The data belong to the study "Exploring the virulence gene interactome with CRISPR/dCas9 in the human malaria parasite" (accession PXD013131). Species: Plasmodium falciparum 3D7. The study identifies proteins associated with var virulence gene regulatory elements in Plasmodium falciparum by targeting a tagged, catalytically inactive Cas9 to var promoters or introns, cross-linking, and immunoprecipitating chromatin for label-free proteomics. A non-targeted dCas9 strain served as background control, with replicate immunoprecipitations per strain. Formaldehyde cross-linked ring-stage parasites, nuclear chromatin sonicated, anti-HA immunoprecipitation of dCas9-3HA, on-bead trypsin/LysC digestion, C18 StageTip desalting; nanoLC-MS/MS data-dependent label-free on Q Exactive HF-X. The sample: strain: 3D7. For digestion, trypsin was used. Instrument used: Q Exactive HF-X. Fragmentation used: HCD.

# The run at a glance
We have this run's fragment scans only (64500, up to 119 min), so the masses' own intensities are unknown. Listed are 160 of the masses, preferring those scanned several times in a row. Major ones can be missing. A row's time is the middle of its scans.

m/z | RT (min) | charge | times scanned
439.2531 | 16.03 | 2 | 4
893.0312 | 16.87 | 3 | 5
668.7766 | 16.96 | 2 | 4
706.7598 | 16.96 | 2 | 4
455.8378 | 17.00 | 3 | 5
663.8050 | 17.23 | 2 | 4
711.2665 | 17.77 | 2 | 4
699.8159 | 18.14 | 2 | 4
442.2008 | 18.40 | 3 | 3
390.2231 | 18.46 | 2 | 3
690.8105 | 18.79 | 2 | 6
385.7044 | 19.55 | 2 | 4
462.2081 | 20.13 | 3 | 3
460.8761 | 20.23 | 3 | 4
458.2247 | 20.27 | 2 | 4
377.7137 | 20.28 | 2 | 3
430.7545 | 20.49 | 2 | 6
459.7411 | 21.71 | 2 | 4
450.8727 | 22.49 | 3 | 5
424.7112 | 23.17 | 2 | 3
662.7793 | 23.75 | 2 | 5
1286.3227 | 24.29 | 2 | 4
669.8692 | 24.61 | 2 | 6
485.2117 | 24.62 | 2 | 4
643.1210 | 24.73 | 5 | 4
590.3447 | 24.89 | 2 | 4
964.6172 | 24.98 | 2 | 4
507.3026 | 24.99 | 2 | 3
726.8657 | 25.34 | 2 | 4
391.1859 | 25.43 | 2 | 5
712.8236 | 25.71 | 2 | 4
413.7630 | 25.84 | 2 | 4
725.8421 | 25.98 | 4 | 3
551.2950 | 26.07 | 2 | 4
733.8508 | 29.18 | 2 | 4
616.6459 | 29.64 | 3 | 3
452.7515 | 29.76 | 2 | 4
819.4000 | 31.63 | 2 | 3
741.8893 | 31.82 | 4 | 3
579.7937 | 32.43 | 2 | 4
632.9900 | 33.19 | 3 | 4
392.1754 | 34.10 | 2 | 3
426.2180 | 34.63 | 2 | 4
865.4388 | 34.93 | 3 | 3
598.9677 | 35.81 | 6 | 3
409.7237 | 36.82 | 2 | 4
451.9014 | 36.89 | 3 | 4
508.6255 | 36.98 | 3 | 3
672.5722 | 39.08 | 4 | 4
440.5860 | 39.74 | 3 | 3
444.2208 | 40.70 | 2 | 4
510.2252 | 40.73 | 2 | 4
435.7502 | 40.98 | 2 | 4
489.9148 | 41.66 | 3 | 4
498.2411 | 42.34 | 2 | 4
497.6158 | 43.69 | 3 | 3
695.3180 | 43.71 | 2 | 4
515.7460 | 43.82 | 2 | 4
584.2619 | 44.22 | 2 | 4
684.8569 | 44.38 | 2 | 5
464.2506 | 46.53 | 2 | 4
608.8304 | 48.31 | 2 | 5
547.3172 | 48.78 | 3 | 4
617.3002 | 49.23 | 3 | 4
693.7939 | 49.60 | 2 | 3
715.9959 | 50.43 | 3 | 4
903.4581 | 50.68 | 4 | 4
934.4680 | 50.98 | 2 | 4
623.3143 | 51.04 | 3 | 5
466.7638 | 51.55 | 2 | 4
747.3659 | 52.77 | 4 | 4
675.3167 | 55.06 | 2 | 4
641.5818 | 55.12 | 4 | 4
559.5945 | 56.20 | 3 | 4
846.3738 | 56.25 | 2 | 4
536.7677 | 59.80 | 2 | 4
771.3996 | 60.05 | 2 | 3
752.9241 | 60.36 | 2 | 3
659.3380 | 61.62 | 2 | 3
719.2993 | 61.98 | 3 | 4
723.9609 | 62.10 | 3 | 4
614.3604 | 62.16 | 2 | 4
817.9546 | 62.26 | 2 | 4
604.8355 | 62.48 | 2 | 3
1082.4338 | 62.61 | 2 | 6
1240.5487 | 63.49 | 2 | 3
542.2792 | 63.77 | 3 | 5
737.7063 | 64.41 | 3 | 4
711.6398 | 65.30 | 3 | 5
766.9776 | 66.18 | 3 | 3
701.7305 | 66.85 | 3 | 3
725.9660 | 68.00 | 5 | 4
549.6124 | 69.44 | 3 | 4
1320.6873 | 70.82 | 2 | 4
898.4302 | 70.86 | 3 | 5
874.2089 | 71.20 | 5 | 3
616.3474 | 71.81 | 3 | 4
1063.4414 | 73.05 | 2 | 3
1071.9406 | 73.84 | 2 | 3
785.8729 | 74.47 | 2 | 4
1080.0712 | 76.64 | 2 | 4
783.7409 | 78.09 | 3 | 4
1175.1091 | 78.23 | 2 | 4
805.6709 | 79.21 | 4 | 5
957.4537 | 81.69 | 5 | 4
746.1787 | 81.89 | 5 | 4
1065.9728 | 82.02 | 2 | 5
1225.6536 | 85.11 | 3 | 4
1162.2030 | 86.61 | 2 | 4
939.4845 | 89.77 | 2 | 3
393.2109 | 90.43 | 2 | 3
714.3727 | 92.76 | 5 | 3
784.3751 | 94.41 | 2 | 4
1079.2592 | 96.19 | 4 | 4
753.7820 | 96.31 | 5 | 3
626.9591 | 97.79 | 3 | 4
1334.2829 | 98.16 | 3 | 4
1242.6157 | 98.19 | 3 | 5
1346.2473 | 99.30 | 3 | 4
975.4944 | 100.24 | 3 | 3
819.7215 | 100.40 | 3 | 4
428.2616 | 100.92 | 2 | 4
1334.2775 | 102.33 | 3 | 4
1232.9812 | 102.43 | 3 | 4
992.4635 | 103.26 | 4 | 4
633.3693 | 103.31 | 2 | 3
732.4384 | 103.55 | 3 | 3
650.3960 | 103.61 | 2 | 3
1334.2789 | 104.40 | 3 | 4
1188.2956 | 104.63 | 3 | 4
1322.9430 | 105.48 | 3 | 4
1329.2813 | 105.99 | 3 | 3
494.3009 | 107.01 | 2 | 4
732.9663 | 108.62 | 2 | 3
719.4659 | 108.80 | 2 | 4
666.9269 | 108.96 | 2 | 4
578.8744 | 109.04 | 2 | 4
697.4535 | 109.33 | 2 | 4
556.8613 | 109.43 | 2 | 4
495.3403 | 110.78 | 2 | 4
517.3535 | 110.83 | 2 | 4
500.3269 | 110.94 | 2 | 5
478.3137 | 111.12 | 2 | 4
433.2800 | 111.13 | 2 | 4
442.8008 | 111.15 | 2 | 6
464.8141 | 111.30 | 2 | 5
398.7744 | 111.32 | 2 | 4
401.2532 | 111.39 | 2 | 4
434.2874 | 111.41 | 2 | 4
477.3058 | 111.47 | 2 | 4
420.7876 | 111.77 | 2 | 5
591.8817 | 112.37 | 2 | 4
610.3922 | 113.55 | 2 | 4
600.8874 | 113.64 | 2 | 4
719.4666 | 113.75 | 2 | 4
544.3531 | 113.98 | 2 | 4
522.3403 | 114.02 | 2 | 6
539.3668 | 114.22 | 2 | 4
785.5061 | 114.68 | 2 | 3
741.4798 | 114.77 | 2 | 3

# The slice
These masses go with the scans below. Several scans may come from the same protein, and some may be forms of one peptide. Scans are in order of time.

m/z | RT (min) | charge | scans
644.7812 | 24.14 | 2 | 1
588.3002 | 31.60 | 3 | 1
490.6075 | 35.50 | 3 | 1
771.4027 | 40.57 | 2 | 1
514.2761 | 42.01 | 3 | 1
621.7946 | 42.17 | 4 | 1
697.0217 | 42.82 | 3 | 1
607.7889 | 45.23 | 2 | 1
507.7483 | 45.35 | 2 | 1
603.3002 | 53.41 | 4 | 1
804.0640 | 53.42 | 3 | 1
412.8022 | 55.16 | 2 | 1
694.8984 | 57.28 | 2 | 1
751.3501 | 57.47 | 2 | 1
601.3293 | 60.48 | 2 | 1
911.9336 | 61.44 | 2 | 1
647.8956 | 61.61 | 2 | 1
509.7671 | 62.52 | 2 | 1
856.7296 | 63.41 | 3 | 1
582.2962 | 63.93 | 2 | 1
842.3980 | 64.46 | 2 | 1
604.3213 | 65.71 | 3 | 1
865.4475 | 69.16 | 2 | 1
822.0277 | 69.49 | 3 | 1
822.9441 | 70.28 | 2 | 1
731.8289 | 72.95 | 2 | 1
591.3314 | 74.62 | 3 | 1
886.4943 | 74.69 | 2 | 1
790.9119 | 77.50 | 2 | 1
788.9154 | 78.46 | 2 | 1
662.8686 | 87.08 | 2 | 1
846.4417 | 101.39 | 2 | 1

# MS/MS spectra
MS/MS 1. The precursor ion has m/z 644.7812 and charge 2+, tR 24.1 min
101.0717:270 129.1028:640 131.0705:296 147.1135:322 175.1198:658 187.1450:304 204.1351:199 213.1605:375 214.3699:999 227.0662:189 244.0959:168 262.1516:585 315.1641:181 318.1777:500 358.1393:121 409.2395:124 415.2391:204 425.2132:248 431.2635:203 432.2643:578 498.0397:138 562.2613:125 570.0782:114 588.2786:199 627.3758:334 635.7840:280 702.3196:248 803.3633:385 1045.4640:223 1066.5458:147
Top hit: QDNQTNYYSR
P(correct): 99%
Close rivals: nothing close
Ions assigned: a1 101.0717, y1 175.1198, b2-NH3 227.0662, b2 244.0959, y2 262.1516, b3 358.1393, y3 425.2132, y4 588.2786, precursor-H2O++ 635.7840, y5 702.3196, y6 803.3633, y8 1045.4640

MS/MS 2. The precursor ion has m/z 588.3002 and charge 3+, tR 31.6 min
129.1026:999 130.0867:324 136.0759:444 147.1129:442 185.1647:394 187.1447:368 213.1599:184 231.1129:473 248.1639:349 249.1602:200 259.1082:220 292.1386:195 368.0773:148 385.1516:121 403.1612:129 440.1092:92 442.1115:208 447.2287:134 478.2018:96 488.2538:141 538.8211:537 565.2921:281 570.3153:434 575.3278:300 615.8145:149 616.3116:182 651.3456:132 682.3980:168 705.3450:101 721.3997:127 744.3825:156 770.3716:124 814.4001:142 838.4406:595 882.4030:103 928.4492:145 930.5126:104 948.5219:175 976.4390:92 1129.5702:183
Top hit: QFGSLTPGHPENHITK
P(correct): 90%
Close rivals: nothing close
Ions assigned: y1-H2O 129.1026, y1-NH3 130.0867, y1 147.1129, b2-NH3 259.1082, internal-PGH 292.1386, b4-NH3 403.1612, internal-HPEN 478.2018, y8++ 488.2538, y10++ 565.2921, y11++ 615.8145, b6-H2O 616.3116, y14++ 744.3825, y7 838.4406, y10 1129.5702

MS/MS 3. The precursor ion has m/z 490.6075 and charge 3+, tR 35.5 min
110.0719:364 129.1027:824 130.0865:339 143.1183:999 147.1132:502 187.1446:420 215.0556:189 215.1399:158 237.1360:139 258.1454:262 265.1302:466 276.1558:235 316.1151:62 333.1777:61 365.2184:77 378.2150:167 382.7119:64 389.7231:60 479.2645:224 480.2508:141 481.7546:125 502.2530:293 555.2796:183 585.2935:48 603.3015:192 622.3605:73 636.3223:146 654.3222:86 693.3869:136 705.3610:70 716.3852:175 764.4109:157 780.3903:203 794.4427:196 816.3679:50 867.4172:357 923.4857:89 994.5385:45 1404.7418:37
Top hit: not identified

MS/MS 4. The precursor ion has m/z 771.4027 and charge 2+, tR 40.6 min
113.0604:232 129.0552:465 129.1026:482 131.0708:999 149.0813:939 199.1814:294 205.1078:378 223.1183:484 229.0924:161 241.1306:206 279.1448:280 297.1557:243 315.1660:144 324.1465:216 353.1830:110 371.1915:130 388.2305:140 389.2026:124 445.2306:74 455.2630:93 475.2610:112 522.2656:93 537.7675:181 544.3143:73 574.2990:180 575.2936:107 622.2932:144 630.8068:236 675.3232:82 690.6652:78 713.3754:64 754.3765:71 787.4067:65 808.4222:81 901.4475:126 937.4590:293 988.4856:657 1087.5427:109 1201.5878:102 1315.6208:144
Top hit: IINNVSNNVADNVR
P(correct): 99%
Close rivals: nothing close
Ions assigned: a2 199.1814, y3 388.2305, b4 455.2630, y5 574.2990, y7 787.4067, y8 901.4475, y9 988.4856, y10 1087.5427, y11 1201.5878, y12 1315.6208

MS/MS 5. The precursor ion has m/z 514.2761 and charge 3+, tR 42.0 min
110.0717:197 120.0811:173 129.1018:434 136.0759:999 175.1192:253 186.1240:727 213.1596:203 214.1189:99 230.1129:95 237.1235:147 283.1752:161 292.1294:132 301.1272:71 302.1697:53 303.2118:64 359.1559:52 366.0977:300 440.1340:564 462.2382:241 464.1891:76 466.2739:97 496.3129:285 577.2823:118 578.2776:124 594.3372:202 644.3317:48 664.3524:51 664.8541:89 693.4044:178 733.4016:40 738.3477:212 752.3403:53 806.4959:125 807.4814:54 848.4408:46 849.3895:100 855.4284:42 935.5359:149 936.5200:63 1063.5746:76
Top hit: NVYTQELVQYKR
P(correct): 99%
Close rivals: nothing close
Ions assigned: Imm-Y 136.0759, y1 175.1192, a2 186.1240, internal-LV 213.1596, b2 214.1189, internal-TQ 230.1129, internal-QY 292.1294, y2 303.2118, internal-TQE 359.1559, y3 466.2739, y4 594.3372, y10++ 664.3524, y5 693.4044, y6 806.4959, y7 935.5359, y8 1063.5746

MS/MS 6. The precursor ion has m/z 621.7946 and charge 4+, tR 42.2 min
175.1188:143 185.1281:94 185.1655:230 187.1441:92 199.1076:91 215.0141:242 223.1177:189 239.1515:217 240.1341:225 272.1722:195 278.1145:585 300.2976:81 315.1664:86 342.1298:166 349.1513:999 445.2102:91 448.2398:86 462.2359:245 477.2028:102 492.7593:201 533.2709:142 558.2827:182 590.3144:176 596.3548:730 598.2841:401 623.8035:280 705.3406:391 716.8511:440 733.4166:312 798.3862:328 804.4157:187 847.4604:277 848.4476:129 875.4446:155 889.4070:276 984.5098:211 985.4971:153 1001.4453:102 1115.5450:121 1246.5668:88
Top hit: KQPEDYQYSVMMHNHPNLPR
P(correct): 99%
Close rivals: nothing close
Ions assigned: y1 175.1188, b2-H2O 239.1515, b2-NH3 240.1341, y2 272.1722, internal-PED 342.1298, b7++ 445.2102, y8++ 492.7593, y9++ 558.2827, y5 596.3548, b5 598.2841, y10++ 623.8035, y12++ 716.8511, y6 733.4166, y13++ 798.3862, y7 847.4604, b7 889.4070, y8 984.5098, y16++ 1001.4453, y9 1115.5450

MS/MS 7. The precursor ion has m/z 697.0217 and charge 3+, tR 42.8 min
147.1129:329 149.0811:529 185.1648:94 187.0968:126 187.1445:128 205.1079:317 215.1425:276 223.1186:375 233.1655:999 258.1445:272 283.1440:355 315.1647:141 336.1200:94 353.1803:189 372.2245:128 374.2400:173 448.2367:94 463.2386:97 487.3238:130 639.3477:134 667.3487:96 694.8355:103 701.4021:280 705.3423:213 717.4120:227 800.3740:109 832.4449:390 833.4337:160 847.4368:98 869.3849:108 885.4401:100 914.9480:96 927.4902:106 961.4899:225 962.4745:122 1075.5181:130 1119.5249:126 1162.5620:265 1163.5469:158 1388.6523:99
Top hit: LFTKPNPESNEDTELVQK
P(correct): 99%
Close rivals: nothing close
Ions assigned: y1 147.1129, a2 233.1655, y2-NH3 258.1445, y3 374.2400, y4 487.3238, y12++ 694.8355, b6 701.4021, y6 717.4120, y14++ 800.3740, y7 832.4449, y16++ 914.9480, b8 927.4902, y8 961.4899, y9 1075.5181, y10 1162.5620, y12 1388.6523

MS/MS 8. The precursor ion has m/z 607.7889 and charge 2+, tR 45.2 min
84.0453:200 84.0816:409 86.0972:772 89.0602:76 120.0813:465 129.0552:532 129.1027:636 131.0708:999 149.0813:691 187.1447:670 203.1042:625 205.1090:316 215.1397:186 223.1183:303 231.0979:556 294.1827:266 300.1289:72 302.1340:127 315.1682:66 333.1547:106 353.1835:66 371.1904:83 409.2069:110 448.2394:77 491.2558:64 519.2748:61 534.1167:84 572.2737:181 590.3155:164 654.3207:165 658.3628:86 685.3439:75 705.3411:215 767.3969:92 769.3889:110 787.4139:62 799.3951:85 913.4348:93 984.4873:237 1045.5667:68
Top hit: TEANNIYDFK
P(correct): 99%
Close rivals: nothing close
Ions assigned: Imm-E-H2O 84.0453, Imm-K-NH3 84.0816, Imm-L/I 86.0972, Imm-F 120.0813, y1-H2O 129.1027, a2 203.1042, b2 231.0979, y2 294.1827, internal-ANN 300.1289, b3 302.1340, y3 409.2069, y4 572.2737, y5 685.3439, y6 799.3951, y7 913.4348, y8 984.4873

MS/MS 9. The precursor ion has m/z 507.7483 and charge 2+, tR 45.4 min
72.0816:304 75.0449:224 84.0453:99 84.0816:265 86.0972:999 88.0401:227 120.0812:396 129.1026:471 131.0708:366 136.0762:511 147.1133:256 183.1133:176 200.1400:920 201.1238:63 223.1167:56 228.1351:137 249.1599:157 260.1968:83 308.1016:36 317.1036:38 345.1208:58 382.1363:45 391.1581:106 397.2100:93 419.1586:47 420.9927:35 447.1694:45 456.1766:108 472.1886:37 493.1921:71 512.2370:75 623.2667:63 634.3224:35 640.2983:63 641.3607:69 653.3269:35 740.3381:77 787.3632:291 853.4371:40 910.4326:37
Top hit: NIFQDYSK
P(correct): 98%
Close rivals: nothing close
Ions assigned: Imm-Q-NH3 84.0453, Imm-K-NH3 84.0816, Imm-L/I 86.0972, Imm-D 88.0401, Imm-F 120.0812, y1-H2O 129.1026, Imm-Y 136.0762, y1 147.1133, a2 200.1400, b2 228.1351, y3 397.2100, y4 512.2370, y5-NH3 623.2667, y5 640.2983, y6 787.3632

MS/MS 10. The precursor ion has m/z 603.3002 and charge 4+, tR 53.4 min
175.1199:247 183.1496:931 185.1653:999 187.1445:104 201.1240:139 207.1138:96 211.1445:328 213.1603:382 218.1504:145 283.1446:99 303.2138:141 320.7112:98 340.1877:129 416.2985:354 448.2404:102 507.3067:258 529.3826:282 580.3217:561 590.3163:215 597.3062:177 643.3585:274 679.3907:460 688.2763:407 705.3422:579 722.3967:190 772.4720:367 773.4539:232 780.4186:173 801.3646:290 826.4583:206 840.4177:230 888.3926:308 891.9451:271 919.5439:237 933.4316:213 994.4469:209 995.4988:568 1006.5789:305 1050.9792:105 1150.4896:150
Top hit: LVPLEEYEDKEDIDSQGFRK
P(correct): 90%
Close rivals: nothing close
Ions assigned: a2 185.1653, b2 213.1603, y2 303.2138, y4 507.3067, y6 722.3967, y16++ 994.4469, y17++ 1050.9792

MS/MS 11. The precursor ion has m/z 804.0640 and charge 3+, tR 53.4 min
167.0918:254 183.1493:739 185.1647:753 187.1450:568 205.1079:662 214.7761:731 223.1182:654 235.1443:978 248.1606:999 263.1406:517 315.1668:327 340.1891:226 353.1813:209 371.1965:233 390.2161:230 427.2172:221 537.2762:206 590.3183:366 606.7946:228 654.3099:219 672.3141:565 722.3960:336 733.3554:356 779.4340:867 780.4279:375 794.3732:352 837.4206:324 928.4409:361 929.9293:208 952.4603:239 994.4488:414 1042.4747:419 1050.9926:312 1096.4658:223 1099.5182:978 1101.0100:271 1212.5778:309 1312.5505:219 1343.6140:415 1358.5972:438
Same neutral mass as scan 10, at another charge and at about the same time. Recurring here: that scan's y6, y16++ and y17++.
Top hit: LVPLEEYEDKEDIDSQGFRK
P(correct): 90%
Close rivals: nothing close
Ions assigned: a2 185.1647, internal-PLE 340.1891, y6 722.3960, y7 837.4206, y15++ 929.9293, y16++ 994.4488, y17-NH3++ 1042.4747, y17++ 1050.9926, y18++ 1099.5182

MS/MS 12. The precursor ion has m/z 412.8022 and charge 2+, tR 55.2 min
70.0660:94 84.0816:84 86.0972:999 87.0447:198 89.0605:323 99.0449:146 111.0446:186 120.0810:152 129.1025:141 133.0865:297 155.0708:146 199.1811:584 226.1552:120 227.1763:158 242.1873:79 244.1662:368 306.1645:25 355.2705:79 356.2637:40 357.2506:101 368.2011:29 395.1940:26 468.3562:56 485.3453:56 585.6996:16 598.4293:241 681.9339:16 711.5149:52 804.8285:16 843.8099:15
Top hit: LKILIPK
P(correct): 98%
Close rivals: nothing close
Ions assigned: Imm-P 70.0660, Imm-K-NH3 84.0816, Imm-L/I 86.0972, y1-H2O 129.1025, y2-H2O 226.1552, b2 242.1873, y2 244.1662, b3 355.2705, y6++ 356.2637, y3 357.2506, b4 468.3562, y6 711.5149

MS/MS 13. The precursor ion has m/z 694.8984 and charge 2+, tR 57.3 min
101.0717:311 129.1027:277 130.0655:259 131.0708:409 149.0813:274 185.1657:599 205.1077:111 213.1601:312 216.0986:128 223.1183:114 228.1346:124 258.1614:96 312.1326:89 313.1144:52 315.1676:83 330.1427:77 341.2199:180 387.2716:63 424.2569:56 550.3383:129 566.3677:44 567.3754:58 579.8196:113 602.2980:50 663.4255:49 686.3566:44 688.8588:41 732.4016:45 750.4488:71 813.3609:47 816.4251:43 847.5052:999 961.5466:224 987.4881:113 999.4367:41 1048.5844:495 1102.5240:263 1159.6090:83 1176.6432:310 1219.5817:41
Top hit: IVQSNPSLYVLR
P(correct): 99%
Close rivals: nothing close
Ions assigned: Imm-Q 101.0717, a2 185.1657, b2 213.1601, internal-QS 216.0986, internal-VQ 228.1346, internal-QSN-H2O 312.1326, internal-VQS 315.1676, internal-QSN 330.1427, b3 341.2199, y3 387.2716, y7++ 424.2569, y4 550.3383, y10-H2O++ 579.8196, y5 663.4255, y6 750.4488, y7 847.5052, y8 961.5466, y9 1048.5844, y10-NH3 1159.6090, y10 1176.6432

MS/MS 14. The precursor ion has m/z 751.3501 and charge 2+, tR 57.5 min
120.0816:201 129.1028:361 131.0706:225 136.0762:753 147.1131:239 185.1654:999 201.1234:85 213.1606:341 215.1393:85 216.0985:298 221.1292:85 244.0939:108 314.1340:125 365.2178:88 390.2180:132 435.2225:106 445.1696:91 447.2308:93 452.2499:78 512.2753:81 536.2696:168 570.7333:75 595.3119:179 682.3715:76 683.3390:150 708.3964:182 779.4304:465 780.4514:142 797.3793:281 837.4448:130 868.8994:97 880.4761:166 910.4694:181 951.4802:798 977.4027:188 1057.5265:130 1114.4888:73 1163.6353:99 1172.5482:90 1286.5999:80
Top hit: TNNDFLNFTNSSK
P(correct): 99%
Close rivals: nothing close
Ions assigned: Imm-F 120.0816, y1-H2O 129.1028, y1 147.1131, b2 216.0985, y4 435.2225, b4 445.1696, y5 536.2696, y6 683.3390, y7 797.3793, y8 910.4694, y9 1057.5265, y10 1172.5482, y11 1286.5999

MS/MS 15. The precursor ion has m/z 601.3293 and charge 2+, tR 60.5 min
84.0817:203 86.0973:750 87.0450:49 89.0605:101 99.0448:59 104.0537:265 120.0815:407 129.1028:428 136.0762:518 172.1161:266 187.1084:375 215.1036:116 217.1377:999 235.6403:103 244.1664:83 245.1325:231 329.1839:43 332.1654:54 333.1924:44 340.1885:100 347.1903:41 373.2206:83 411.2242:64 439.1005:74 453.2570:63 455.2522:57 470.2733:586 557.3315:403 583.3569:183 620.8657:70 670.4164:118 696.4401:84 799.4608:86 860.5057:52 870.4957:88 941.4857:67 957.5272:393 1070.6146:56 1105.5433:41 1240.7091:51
Top hit: MLSAELPLEAK
P(correct): 99%
Close rivals: nothing close
Ions assigned: Imm-K-NH3 84.0817, Imm-L/I 86.0973, Imm-M 104.0537, y1-H2O 129.1028, a2 217.1377, b2 245.1325, y3-H2O 329.1839, b3 332.1654, internal-ELP 340.1885, y3 347.1903, internal-AELP 411.2242, y5 557.3315, y6 670.4164, y7 799.4608, y8 870.4957, y9 957.5272, y10 1070.6146

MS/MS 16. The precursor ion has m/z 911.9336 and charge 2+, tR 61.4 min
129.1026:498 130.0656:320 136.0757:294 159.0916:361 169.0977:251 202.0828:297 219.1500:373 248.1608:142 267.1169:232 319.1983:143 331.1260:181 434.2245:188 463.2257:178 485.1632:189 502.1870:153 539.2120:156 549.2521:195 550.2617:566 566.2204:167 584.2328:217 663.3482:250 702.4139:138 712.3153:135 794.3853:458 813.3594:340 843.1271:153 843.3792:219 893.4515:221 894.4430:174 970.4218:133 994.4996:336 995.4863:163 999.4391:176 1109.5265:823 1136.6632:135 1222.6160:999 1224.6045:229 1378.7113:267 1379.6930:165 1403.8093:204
Top hit: SNENGVIDTVMLSSNSR
P(correct): 99%
Close rivals: nothing close
Ions assigned: b2 202.0828, b3 331.1260, y4 463.2257, b5-NH3 485.1632, b5 502.1870, y5 550.2617, b6-NH3 584.2328, y6 663.3482, y7 794.3853, y8 893.4515, y9 994.4996, y10 1109.5265, y11 1222.6160, y13 1378.7113

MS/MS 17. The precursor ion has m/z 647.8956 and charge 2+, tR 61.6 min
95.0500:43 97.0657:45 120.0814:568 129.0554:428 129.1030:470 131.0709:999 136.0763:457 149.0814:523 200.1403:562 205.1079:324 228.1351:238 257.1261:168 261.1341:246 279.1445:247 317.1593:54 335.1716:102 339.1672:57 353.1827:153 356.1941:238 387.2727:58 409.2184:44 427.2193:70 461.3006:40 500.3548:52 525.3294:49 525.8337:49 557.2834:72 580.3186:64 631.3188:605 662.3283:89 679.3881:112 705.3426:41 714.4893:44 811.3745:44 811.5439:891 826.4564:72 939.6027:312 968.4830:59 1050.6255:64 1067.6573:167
Top hit: NLQQPTLIIVR
P(correct): 99%
Close rivals: nothing close
Ions assigned: a2 200.1403, b2 228.1351, b3-NH3 339.1672, b3 356.1941, y3 387.2727, y8-H2O++ 461.3006, y4 500.3548, y9-H2O++ 525.3294, y9-H2O++ M+1 525.8337, y6 714.4893, y7 811.5439, y8 939.6027, y9-NH3 1050.6255, y9 1067.6573

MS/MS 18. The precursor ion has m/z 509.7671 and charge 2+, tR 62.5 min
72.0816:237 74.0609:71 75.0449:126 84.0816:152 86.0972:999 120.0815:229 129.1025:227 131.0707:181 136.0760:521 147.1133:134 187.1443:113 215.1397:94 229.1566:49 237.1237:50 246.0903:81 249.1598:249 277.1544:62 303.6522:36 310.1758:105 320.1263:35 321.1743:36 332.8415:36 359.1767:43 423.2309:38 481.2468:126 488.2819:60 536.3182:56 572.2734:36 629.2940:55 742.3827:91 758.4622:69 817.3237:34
Top hit: IYLGFDYK
P(correct): 98%
Close rivals: nothing close
Ions assigned: Imm-K-NH3 84.0816, Imm-L/I 86.0972, Imm-F 120.0815, y1-H2O 129.1025, Imm-Y 136.0760, y1 147.1133, a2 249.1598, b2 277.1544, y2 310.1758, internal-GFD 320.1263, internal-YLGF 481.2468, y4 572.2734, y5 629.2940, y6 742.3827

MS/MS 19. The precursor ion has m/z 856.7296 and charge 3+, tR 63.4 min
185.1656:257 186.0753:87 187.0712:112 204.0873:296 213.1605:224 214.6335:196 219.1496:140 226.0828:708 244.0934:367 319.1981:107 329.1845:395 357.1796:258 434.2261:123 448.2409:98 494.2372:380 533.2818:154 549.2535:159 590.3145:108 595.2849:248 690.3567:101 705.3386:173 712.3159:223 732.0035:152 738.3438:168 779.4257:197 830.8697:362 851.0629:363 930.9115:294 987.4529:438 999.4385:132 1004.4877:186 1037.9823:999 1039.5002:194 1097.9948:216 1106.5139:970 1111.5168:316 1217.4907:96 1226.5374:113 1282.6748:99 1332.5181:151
Top hit: (ac)-SNIHTLAEYRDDYAENTPFNR
P(correct): 90%
Close rivals: nothing close
Ions assigned: b2-H2O 226.0828, b2 244.0934, a3 329.1845, b3 357.1796, b4 494.2372, y4 533.2818, b5 595.2849, b6-H2O 690.3567, y13++ 830.8697, precursor-NH3+++ 851.0629, y15++ 930.9115, y16++ 987.4529, y17++ 1037.9823, y18-NH3++ 1097.9948, y18++ 1106.5139, y9 1111.5168, y10 1226.5374

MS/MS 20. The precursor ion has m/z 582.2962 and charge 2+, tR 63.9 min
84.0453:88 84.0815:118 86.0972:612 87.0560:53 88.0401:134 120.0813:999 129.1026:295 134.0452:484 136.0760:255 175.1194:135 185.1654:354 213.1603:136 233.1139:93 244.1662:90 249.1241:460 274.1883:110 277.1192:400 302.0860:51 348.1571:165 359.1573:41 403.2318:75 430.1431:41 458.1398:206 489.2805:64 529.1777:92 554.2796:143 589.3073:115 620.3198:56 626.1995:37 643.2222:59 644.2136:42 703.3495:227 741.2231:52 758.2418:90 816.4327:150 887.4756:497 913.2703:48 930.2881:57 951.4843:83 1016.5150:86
Top hit: FEALNWEVR
P(correct): 99%
Close rivals: nothing close
Ions assigned: Imm-E-H2O 84.0453, Imm-L/I 86.0972, Imm-N 87.0560, Imm-F 120.0813, y1 175.1194, a2 249.1241, y2 274.1883, b2 277.1192, b3 348.1571, y3 403.2318, y4 589.3073, y5 703.3495, y6 816.4327, y7 887.4756, y8 1016.5150

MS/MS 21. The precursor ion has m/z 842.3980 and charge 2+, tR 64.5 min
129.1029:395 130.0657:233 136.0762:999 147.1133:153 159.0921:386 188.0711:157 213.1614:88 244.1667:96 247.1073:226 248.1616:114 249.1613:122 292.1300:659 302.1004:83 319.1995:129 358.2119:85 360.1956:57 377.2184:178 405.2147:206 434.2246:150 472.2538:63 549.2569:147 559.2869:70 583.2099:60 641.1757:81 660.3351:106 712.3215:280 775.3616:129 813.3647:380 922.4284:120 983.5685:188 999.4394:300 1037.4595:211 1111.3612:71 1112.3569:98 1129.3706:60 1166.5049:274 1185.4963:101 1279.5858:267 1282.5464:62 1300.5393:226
Top hit: GAYILEDFDTSNNPK
P(correct): 99%
Close rivals: nothing close
Ions assigned: y1-H2O 129.1029, Imm-Y 136.0762, y1 147.1133, y2 244.1667, b3 292.1300, y3 358.2119, a4 377.2184, b4 405.2147, y4 472.2538, y5 559.2869, y6 660.3351, y7 775.3616, y8 922.4284, y9 1037.4595, y10 1166.5049, y11 1279.5858

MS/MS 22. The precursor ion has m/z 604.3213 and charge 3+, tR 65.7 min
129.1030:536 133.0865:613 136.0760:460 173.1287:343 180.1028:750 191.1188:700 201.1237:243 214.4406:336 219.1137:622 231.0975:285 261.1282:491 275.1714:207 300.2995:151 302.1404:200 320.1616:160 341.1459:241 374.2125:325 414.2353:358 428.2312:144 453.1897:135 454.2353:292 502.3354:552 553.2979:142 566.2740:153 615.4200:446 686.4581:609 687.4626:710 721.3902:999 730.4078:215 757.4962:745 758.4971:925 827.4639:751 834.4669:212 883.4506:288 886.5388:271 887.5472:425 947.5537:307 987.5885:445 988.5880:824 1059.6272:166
Top hit: IWEHLGFTPENIVQK
P(correct): 90%
Close rivals: nothing close
Ions assigned: y1-H2O 129.1030, y2 275.1714, y7++ 414.2353, b4 566.2740, y6 730.4078, y7 827.4639, b7 883.4506

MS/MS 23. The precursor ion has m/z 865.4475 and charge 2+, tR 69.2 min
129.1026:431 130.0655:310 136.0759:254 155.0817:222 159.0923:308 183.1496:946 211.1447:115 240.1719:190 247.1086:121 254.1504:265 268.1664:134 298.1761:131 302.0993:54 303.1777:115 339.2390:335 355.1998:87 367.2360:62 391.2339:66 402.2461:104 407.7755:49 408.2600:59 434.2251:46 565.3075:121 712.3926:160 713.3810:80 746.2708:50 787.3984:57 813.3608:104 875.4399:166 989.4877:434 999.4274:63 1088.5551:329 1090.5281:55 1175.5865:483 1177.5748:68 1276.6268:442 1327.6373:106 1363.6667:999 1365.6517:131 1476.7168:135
Top hit: VGPISTSVNYFYVQR
P(correct): 99%
Close rivals: nothing close
Ions assigned: a2 129.1026, Imm-Y 136.0759, internal-GP 155.0817, internal-PI-CO 183.1496, internal-PI 211.1447, b3 254.1504, internal-GPI 268.1664, internal-PIS 298.1761, y2 303.1777, a4 339.2390, internal-GPIS 355.1998, b4 367.2360, y3 402.2461, y4 565.3075, y13++ 787.3984, y6 875.4399, y7 989.4877, y8 1088.5551, y9 1175.5865, y10 1276.6268, y11 1363.6667

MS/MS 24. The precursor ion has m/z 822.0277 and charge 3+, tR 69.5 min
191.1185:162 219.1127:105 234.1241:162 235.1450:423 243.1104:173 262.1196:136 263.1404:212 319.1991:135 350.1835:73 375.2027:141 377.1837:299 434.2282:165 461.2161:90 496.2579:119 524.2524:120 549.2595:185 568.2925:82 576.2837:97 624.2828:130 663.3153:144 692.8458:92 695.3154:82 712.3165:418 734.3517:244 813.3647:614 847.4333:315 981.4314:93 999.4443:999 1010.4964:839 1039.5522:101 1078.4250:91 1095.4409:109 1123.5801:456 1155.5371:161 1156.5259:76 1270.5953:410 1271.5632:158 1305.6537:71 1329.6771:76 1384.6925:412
Top hit: AFNQYANDNGVDGVWTYDDATK
P(correct): 75%
Close rivals: nothing close
Ions assigned: a2 191.1185, b2 219.1127, y3 319.1991, y4 434.2282, b4 461.2161, y5 549.2595, b5 624.2828, b6 695.3154, y6 712.3165, y7 813.3647, y8-H2O 981.4314, y8 999.4443, b10-NH3 1078.4250, b10 1095.4409, y10 1155.5371

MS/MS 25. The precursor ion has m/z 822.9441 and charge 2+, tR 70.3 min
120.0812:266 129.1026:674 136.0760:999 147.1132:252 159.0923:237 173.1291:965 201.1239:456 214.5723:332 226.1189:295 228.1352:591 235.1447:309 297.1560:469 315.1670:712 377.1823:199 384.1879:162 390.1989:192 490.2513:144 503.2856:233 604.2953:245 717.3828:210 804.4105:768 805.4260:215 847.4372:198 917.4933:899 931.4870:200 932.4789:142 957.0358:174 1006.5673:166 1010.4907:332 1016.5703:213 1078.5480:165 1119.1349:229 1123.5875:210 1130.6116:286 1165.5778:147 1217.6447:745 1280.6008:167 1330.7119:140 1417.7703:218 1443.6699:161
Top hit: INSLSNVLSLNDVEK
P(correct): 99%
Close rivals: nothing close
Ions assigned: y1-H2O 129.1026, y1 147.1132, b2 228.1352, b3-H2O 297.1560, b3 315.1670, y4 490.2513, y5 604.2953, y6 717.3828, y7 804.4105, y8 917.4933, y9 1016.5703, y10 1130.6116, y11 1217.6447, y12 1330.7119, y13 1417.7703
Likely co-fragmented peptide: SIYDSFNSNILNEK (2+, m/z 822.40): b2 201.1239, y3 390.1989, y4 503.2856, y8 931.4870, y12 1443.6699

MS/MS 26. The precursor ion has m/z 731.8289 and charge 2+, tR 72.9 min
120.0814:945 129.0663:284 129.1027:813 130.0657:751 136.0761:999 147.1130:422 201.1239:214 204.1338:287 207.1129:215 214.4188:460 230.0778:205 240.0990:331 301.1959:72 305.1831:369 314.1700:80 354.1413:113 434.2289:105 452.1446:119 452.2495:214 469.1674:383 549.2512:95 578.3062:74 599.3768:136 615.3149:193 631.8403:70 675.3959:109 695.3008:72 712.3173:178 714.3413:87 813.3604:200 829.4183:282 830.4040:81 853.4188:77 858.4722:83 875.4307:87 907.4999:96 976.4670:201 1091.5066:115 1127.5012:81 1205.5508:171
Top hit: EQNDFVDYFTGK
P(correct): 99%
Close rivals: nothing close
Ions assigned: Imm-F 120.0814, y1-H2O 129.1027, Imm-Y 136.0761, y1 147.1130, y2 204.1338, internal-ND 230.0778, b2-H2O 240.0990, y3 305.1831, b3-H2O 354.1413, y4 452.2495, b4-H2O 469.1674, y5 615.3149, y7 829.4183, y9 1091.5066, y10 1205.5508

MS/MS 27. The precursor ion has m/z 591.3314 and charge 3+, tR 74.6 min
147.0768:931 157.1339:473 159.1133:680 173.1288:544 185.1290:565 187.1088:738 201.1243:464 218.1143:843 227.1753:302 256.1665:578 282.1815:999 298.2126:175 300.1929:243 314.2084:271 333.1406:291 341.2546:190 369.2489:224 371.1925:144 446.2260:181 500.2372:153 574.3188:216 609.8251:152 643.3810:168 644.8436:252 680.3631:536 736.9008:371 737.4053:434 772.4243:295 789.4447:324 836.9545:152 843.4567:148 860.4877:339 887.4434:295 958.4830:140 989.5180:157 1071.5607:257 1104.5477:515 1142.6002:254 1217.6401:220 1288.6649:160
Top hit: VSILAAIDEASKKLN(deam)AQ
P(correct): 98%
Close rivals: nothing close
Ions assigned: y1 147.0768, internal-LA-CO 157.1339, a2 159.1133, internal-SI-CO 173.1288, internal-LA 185.1290, b2 187.1088, internal-SI 201.1243, y2 218.1143, internal-IL 227.1753, internal-LAA 256.1665, b3-H2O 282.1815, internal-ILA 298.2126, b3 300.1929, internal-SIL 314.2084, y3 333.1406, internal-ILAA 369.2489, internal-AAID 371.1925, y4 446.2260, y5 574.3188, y12++ 644.8436, y13++ 680.3631, y14++ 736.9008, y14++ M+1 737.4053, y7-NH3 772.4243, y7 789.4447, y16++ 836.9545, y8-NH3 843.4567, y8 860.4877, y9 989.5180, y10 1104.5477, y11 1217.6401, y12 1288.6649

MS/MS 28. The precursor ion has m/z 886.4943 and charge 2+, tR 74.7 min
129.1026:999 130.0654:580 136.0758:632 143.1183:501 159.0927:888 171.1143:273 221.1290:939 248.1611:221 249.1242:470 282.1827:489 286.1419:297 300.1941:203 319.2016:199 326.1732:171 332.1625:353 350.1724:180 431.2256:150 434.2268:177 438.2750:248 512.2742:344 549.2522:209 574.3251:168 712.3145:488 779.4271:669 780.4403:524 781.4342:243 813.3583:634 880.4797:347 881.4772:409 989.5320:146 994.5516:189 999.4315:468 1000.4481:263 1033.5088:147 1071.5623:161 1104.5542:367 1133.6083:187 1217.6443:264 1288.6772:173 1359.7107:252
Same neutral mass as scan 27, at another charge and at about the same time. A modification may sit on another residue here, which would move the fragments between the two sites. Shared peaks include scan 27's b3, y5, y9, y10, y11 and y12.
Top hit: VSILAAIDEASKKLNAQ(deam)
P(correct): 65%
Close rivals: VSILAAIDEASKKLN(deam)AQ, 5%
Ions assigned (best match): b3-H2O 282.1827, b3 300.1941, y5 574.3251, y9 989.5320, y10 1104.5542, y11 1217.6443, y12 1288.6772, y13 1359.7107

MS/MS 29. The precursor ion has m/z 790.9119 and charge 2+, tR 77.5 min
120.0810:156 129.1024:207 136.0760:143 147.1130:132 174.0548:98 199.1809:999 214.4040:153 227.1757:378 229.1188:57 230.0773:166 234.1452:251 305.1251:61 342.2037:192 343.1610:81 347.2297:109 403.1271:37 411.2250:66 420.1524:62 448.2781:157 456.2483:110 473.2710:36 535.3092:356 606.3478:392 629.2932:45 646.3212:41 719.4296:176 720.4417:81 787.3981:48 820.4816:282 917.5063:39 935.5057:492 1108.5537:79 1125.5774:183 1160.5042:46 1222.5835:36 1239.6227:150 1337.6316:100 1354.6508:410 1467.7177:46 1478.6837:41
Top hit: LLDNW(kyn)DTLASTLSK
P(correct): 90%
Close rivals: nothing close
Ions assigned: y1-H2O 129.1024, y1 147.1130, a2 199.1809, b2 227.1757, internal-LD 229.1188, internal-DN 230.0773, y2 234.1452, internal-NW(kyn) 305.1251, b3 342.2037, internal-LDN 343.1610, y3 347.2297, internal-DNW(kyn) 420.1524, y4 448.2781, b4 456.2483, y5 535.3092, y6 606.3478, b5-NH3 629.2932, b5 646.3212, y7 719.4296, y8 820.4816, y9 935.5057, y10-NH3 1108.5537, y10 1125.5774, y11 1239.6227, y12-NH3 1337.6316, y12 1354.6508

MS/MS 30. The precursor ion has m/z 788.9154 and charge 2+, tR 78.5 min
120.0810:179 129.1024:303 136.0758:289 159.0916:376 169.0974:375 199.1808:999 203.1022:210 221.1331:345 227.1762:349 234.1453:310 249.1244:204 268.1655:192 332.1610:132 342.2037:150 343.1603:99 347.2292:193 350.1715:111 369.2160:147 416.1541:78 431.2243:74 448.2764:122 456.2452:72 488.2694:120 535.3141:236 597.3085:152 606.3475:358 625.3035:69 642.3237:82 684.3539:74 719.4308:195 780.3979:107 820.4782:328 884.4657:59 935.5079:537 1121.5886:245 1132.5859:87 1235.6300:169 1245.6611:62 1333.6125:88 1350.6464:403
Against scan 29, the neutral mass is about 3.99 Da lighter. Shared peaks include that scan's y2, y3, y4, y5, y6, y7, y8 and y9. Moved by the same mass: that scan's b5 to 642.3237, y10 to 1121.5886, y11 to 1235.6300, y12 to 1350.6464.
Top hit: LLDNWDTLASTLSK
P(correct): 99%
Close rivals: nothing close
Ions assigned: y1-H2O 129.1024, Imm-W 159.0916, a2 199.1808, b2 227.1762, y2 234.1453, b3 342.2037, internal-LDN 343.1603, y3 347.2292, internal-DNW 416.1541, y4 448.2764, b4 456.2452, y5 535.3141, y6 606.3475, b5-NH3 625.3035, b5 642.3237, y7 719.4308, precursor-NH3++ 780.3979, y8 820.4782, y9 935.5079, y10 1121.5886, y11 1235.6300, y12 1350.6464

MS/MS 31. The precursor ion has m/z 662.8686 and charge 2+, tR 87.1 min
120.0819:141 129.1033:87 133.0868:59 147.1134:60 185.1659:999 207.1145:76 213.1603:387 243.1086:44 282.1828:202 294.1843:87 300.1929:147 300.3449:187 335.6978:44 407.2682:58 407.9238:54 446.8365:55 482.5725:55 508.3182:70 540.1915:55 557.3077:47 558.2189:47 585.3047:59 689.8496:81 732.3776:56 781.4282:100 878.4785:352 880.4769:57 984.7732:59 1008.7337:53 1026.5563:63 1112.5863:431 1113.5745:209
Top hit: IVSFPSWTLFK
P(correct): 99%
Close rivals: nothing close
Ions assigned: Imm-F 120.0819, y1-H2O 129.1033, y1 147.1134, a2 185.1659, b2 213.1603, b3-H2O 282.1828, y2 294.1843, b3 300.1929, y3 407.2682, y4 508.3182, internal-PSWTL 585.3047, internal-PSWTLF 732.3776, y6 781.4282, y7 878.4785, y9 1112.5863

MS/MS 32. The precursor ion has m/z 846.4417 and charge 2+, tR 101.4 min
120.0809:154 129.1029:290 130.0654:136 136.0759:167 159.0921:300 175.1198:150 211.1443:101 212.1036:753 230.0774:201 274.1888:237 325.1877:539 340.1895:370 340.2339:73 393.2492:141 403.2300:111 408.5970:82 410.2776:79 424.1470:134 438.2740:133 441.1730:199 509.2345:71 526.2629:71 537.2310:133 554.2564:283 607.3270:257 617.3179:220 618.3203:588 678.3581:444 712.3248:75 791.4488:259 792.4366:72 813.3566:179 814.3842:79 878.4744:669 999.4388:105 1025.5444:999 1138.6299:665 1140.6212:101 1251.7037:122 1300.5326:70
Top hit: DNPNLLFSIAGFEVR
P(correct): 99%
Close rivals: nothing close
Ions assigned: Imm-F 120.0809, y1 175.1198, internal-NP 212.1036, b2 230.0774, y2 274.1888, internal-PNL 325.1877, y3 403.2300, b4-NH3 424.1470, internal-PNLL 438.2740, b4 441.1730, a5 526.2629, b5-NH3 537.2310, b5 554.2564, y5 607.3270, y6 678.3581, y7 791.4488, y8 878.4744, y9 1025.5444, y10 1138.6299, y11 1251.7037

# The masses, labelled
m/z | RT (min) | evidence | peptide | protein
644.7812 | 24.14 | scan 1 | QDNQTNYYSR | Uncharacterized protein (B9ZSJ1)
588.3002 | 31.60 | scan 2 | QFGSLTPGHPENHITK | transketolase (C6KSV3)
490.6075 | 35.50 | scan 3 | unassigned | -
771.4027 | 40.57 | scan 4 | IINNVSNNVADNVR | Pre-mRNA-processing-splicing factor 8, putative (Q8I1X5)
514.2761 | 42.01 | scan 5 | NVYTQELVQYKR | Uncharacterized protein (B9ZSJ1)
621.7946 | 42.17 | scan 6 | KQPEDYQYSVMMHNHPNLPR | transketolase (C6KSV3)
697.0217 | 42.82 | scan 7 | LFTKPNPESNEDTELVQK | glutamine--tRNA ligase (Q8IE10)
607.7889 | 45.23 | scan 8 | TEANNIYDFK | N-alpha-acetyltransferase 15, NatA auxiliary subunit, putative (Q8I4Y9)
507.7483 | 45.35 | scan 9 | NIFQDYSK | N-alpha-acetyltransferase 15, NatA auxiliary subunit, putative (Q8I4Y9)
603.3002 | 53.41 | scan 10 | LVPLEEYEDKEDIDSQGFRK | Uncharacterized protein (Q8IBB4)
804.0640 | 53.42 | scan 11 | LVPLEEYEDKEDIDSQGFRK | Uncharacterized protein (Q8IBB4)
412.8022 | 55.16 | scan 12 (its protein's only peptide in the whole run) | LKILIPK | SNARE associated Golgi protein, putative (C6KSV5) (rests on one peptide)
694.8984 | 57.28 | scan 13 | IVQSNPSLYVLR | Pre-mRNA-processing-splicing factor 8, putative (Q8I1X5)
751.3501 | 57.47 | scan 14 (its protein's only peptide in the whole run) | TNNDFLNFTNSSK | Deubiquitinating enzyme MINDY-3/4 conserved domain-containing protein (C6KTE1) (rests on one peptide)
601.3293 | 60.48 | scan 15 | MLSAELPLEAK | transketolase (C6KSV3)
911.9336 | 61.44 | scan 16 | SNENGVIDTVMLSSNSR | DNA-directed RNA polymerase subunit beta (O96236)
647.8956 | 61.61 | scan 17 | NLQQPTLIIVR | transketolase (C6KSV3)
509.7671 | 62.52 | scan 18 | IYLGFDYK | Translocon component PTEX88 (Q8IIU7)
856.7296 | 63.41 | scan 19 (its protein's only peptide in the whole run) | (ac)-SNIHTLAEYRDDYAENTPFNR | Rhomboid-like protease (Q8IIM2) (rests on one peptide)
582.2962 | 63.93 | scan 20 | FEALNWEVR | transketolase (C6KSV3)
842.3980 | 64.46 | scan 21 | GAYILEDFDTSNNPK | transketolase (C6KSV3)
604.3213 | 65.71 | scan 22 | IWEHLGFTPENIVQK | transketolase (C6KSV3)
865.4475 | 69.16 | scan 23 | VGPISTSVNYFYVQR | Translocon component PTEX88 (Q8IIU7)
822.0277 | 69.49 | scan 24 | AFNQYANDNGVDGVWTYDDATK (uncertain) | -
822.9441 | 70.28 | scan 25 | INSLSNVLSLNDVEK | Single-stranded DNA-binding protein, putative (Q8I3Q6)
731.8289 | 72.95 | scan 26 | EQNDFVDYFTGK | RNA lariat debranching enzyme, putative (A0A5K1K8J0)
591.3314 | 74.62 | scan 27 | VSILAAIDEASKKLN(deam)AQ | APOA1 of Bos taurus, a contaminant
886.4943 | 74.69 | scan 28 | VSILAAIDEASKKLNAQ(deam) (uncertain) | APOA1 of Bos taurus, a contaminant, if the peptide is right
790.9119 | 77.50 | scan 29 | LLDNW(kyn)DTLASTLSK | APOA1 of Bos taurus, a contaminant
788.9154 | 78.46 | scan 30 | LLDNWDTLASTLSK | APOA1 of Bos taurus, a contaminant
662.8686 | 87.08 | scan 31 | IVSFPSWTLFK | transketolase (C6KSV3)
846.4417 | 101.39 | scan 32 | DNPNLLFSIAGFEVR | Pre-mRNA-processing-splicing factor 8, putative (Q8I1X5)

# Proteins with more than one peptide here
- Scans 1 and 5: 2 peptides of Uncharacterized protein (PF3D7_0113200, B9ZSJ1). These scans cover residues 317-326 and 544-555 of its 592 residues.
- Scans 2, 6, 15, 17, 20, 21, 22 and 31: 8 peptides of transketolase (PF3D7_0610800, C6KSV3). These scans cover residues 18-28, 97-112, 210-218, 240-250, 541-555, 585-615 and 648-662 of its 672 residues.
- Scans 4, 13 and 32: 3 peptides of Pre-mRNA-processing-splicing factor 8, putative (PF3D7_0405400, Q8I1X5). These scans cover residues 246-259, 1730-1744 and 2430-2441 of its 3136 residues.
- Scans 8 and 9: 2 peptides of N-alpha-acetyltransferase 15, NatA auxiliary subunit, putative (PF3D7_1244100, Q8I4Y9). These scans cover residues 900-909 and 975-982 of its 1296 residues.
- Scans 18 and 23: 2 peptides of Translocon component PTEX88 (PF3D7_1105600, Q8IIU7). These scans cover residues 519-526 and 668-682 of its 777 residues.
- Scans 27, 29 and 30: 2 peptides of Apolipoprotein A-I (APOA1, P15497, Bos taurus), a common contaminant. These scans cover residues 69-82 and 249-265 of its 265 residues. Scan 28 may belong here too.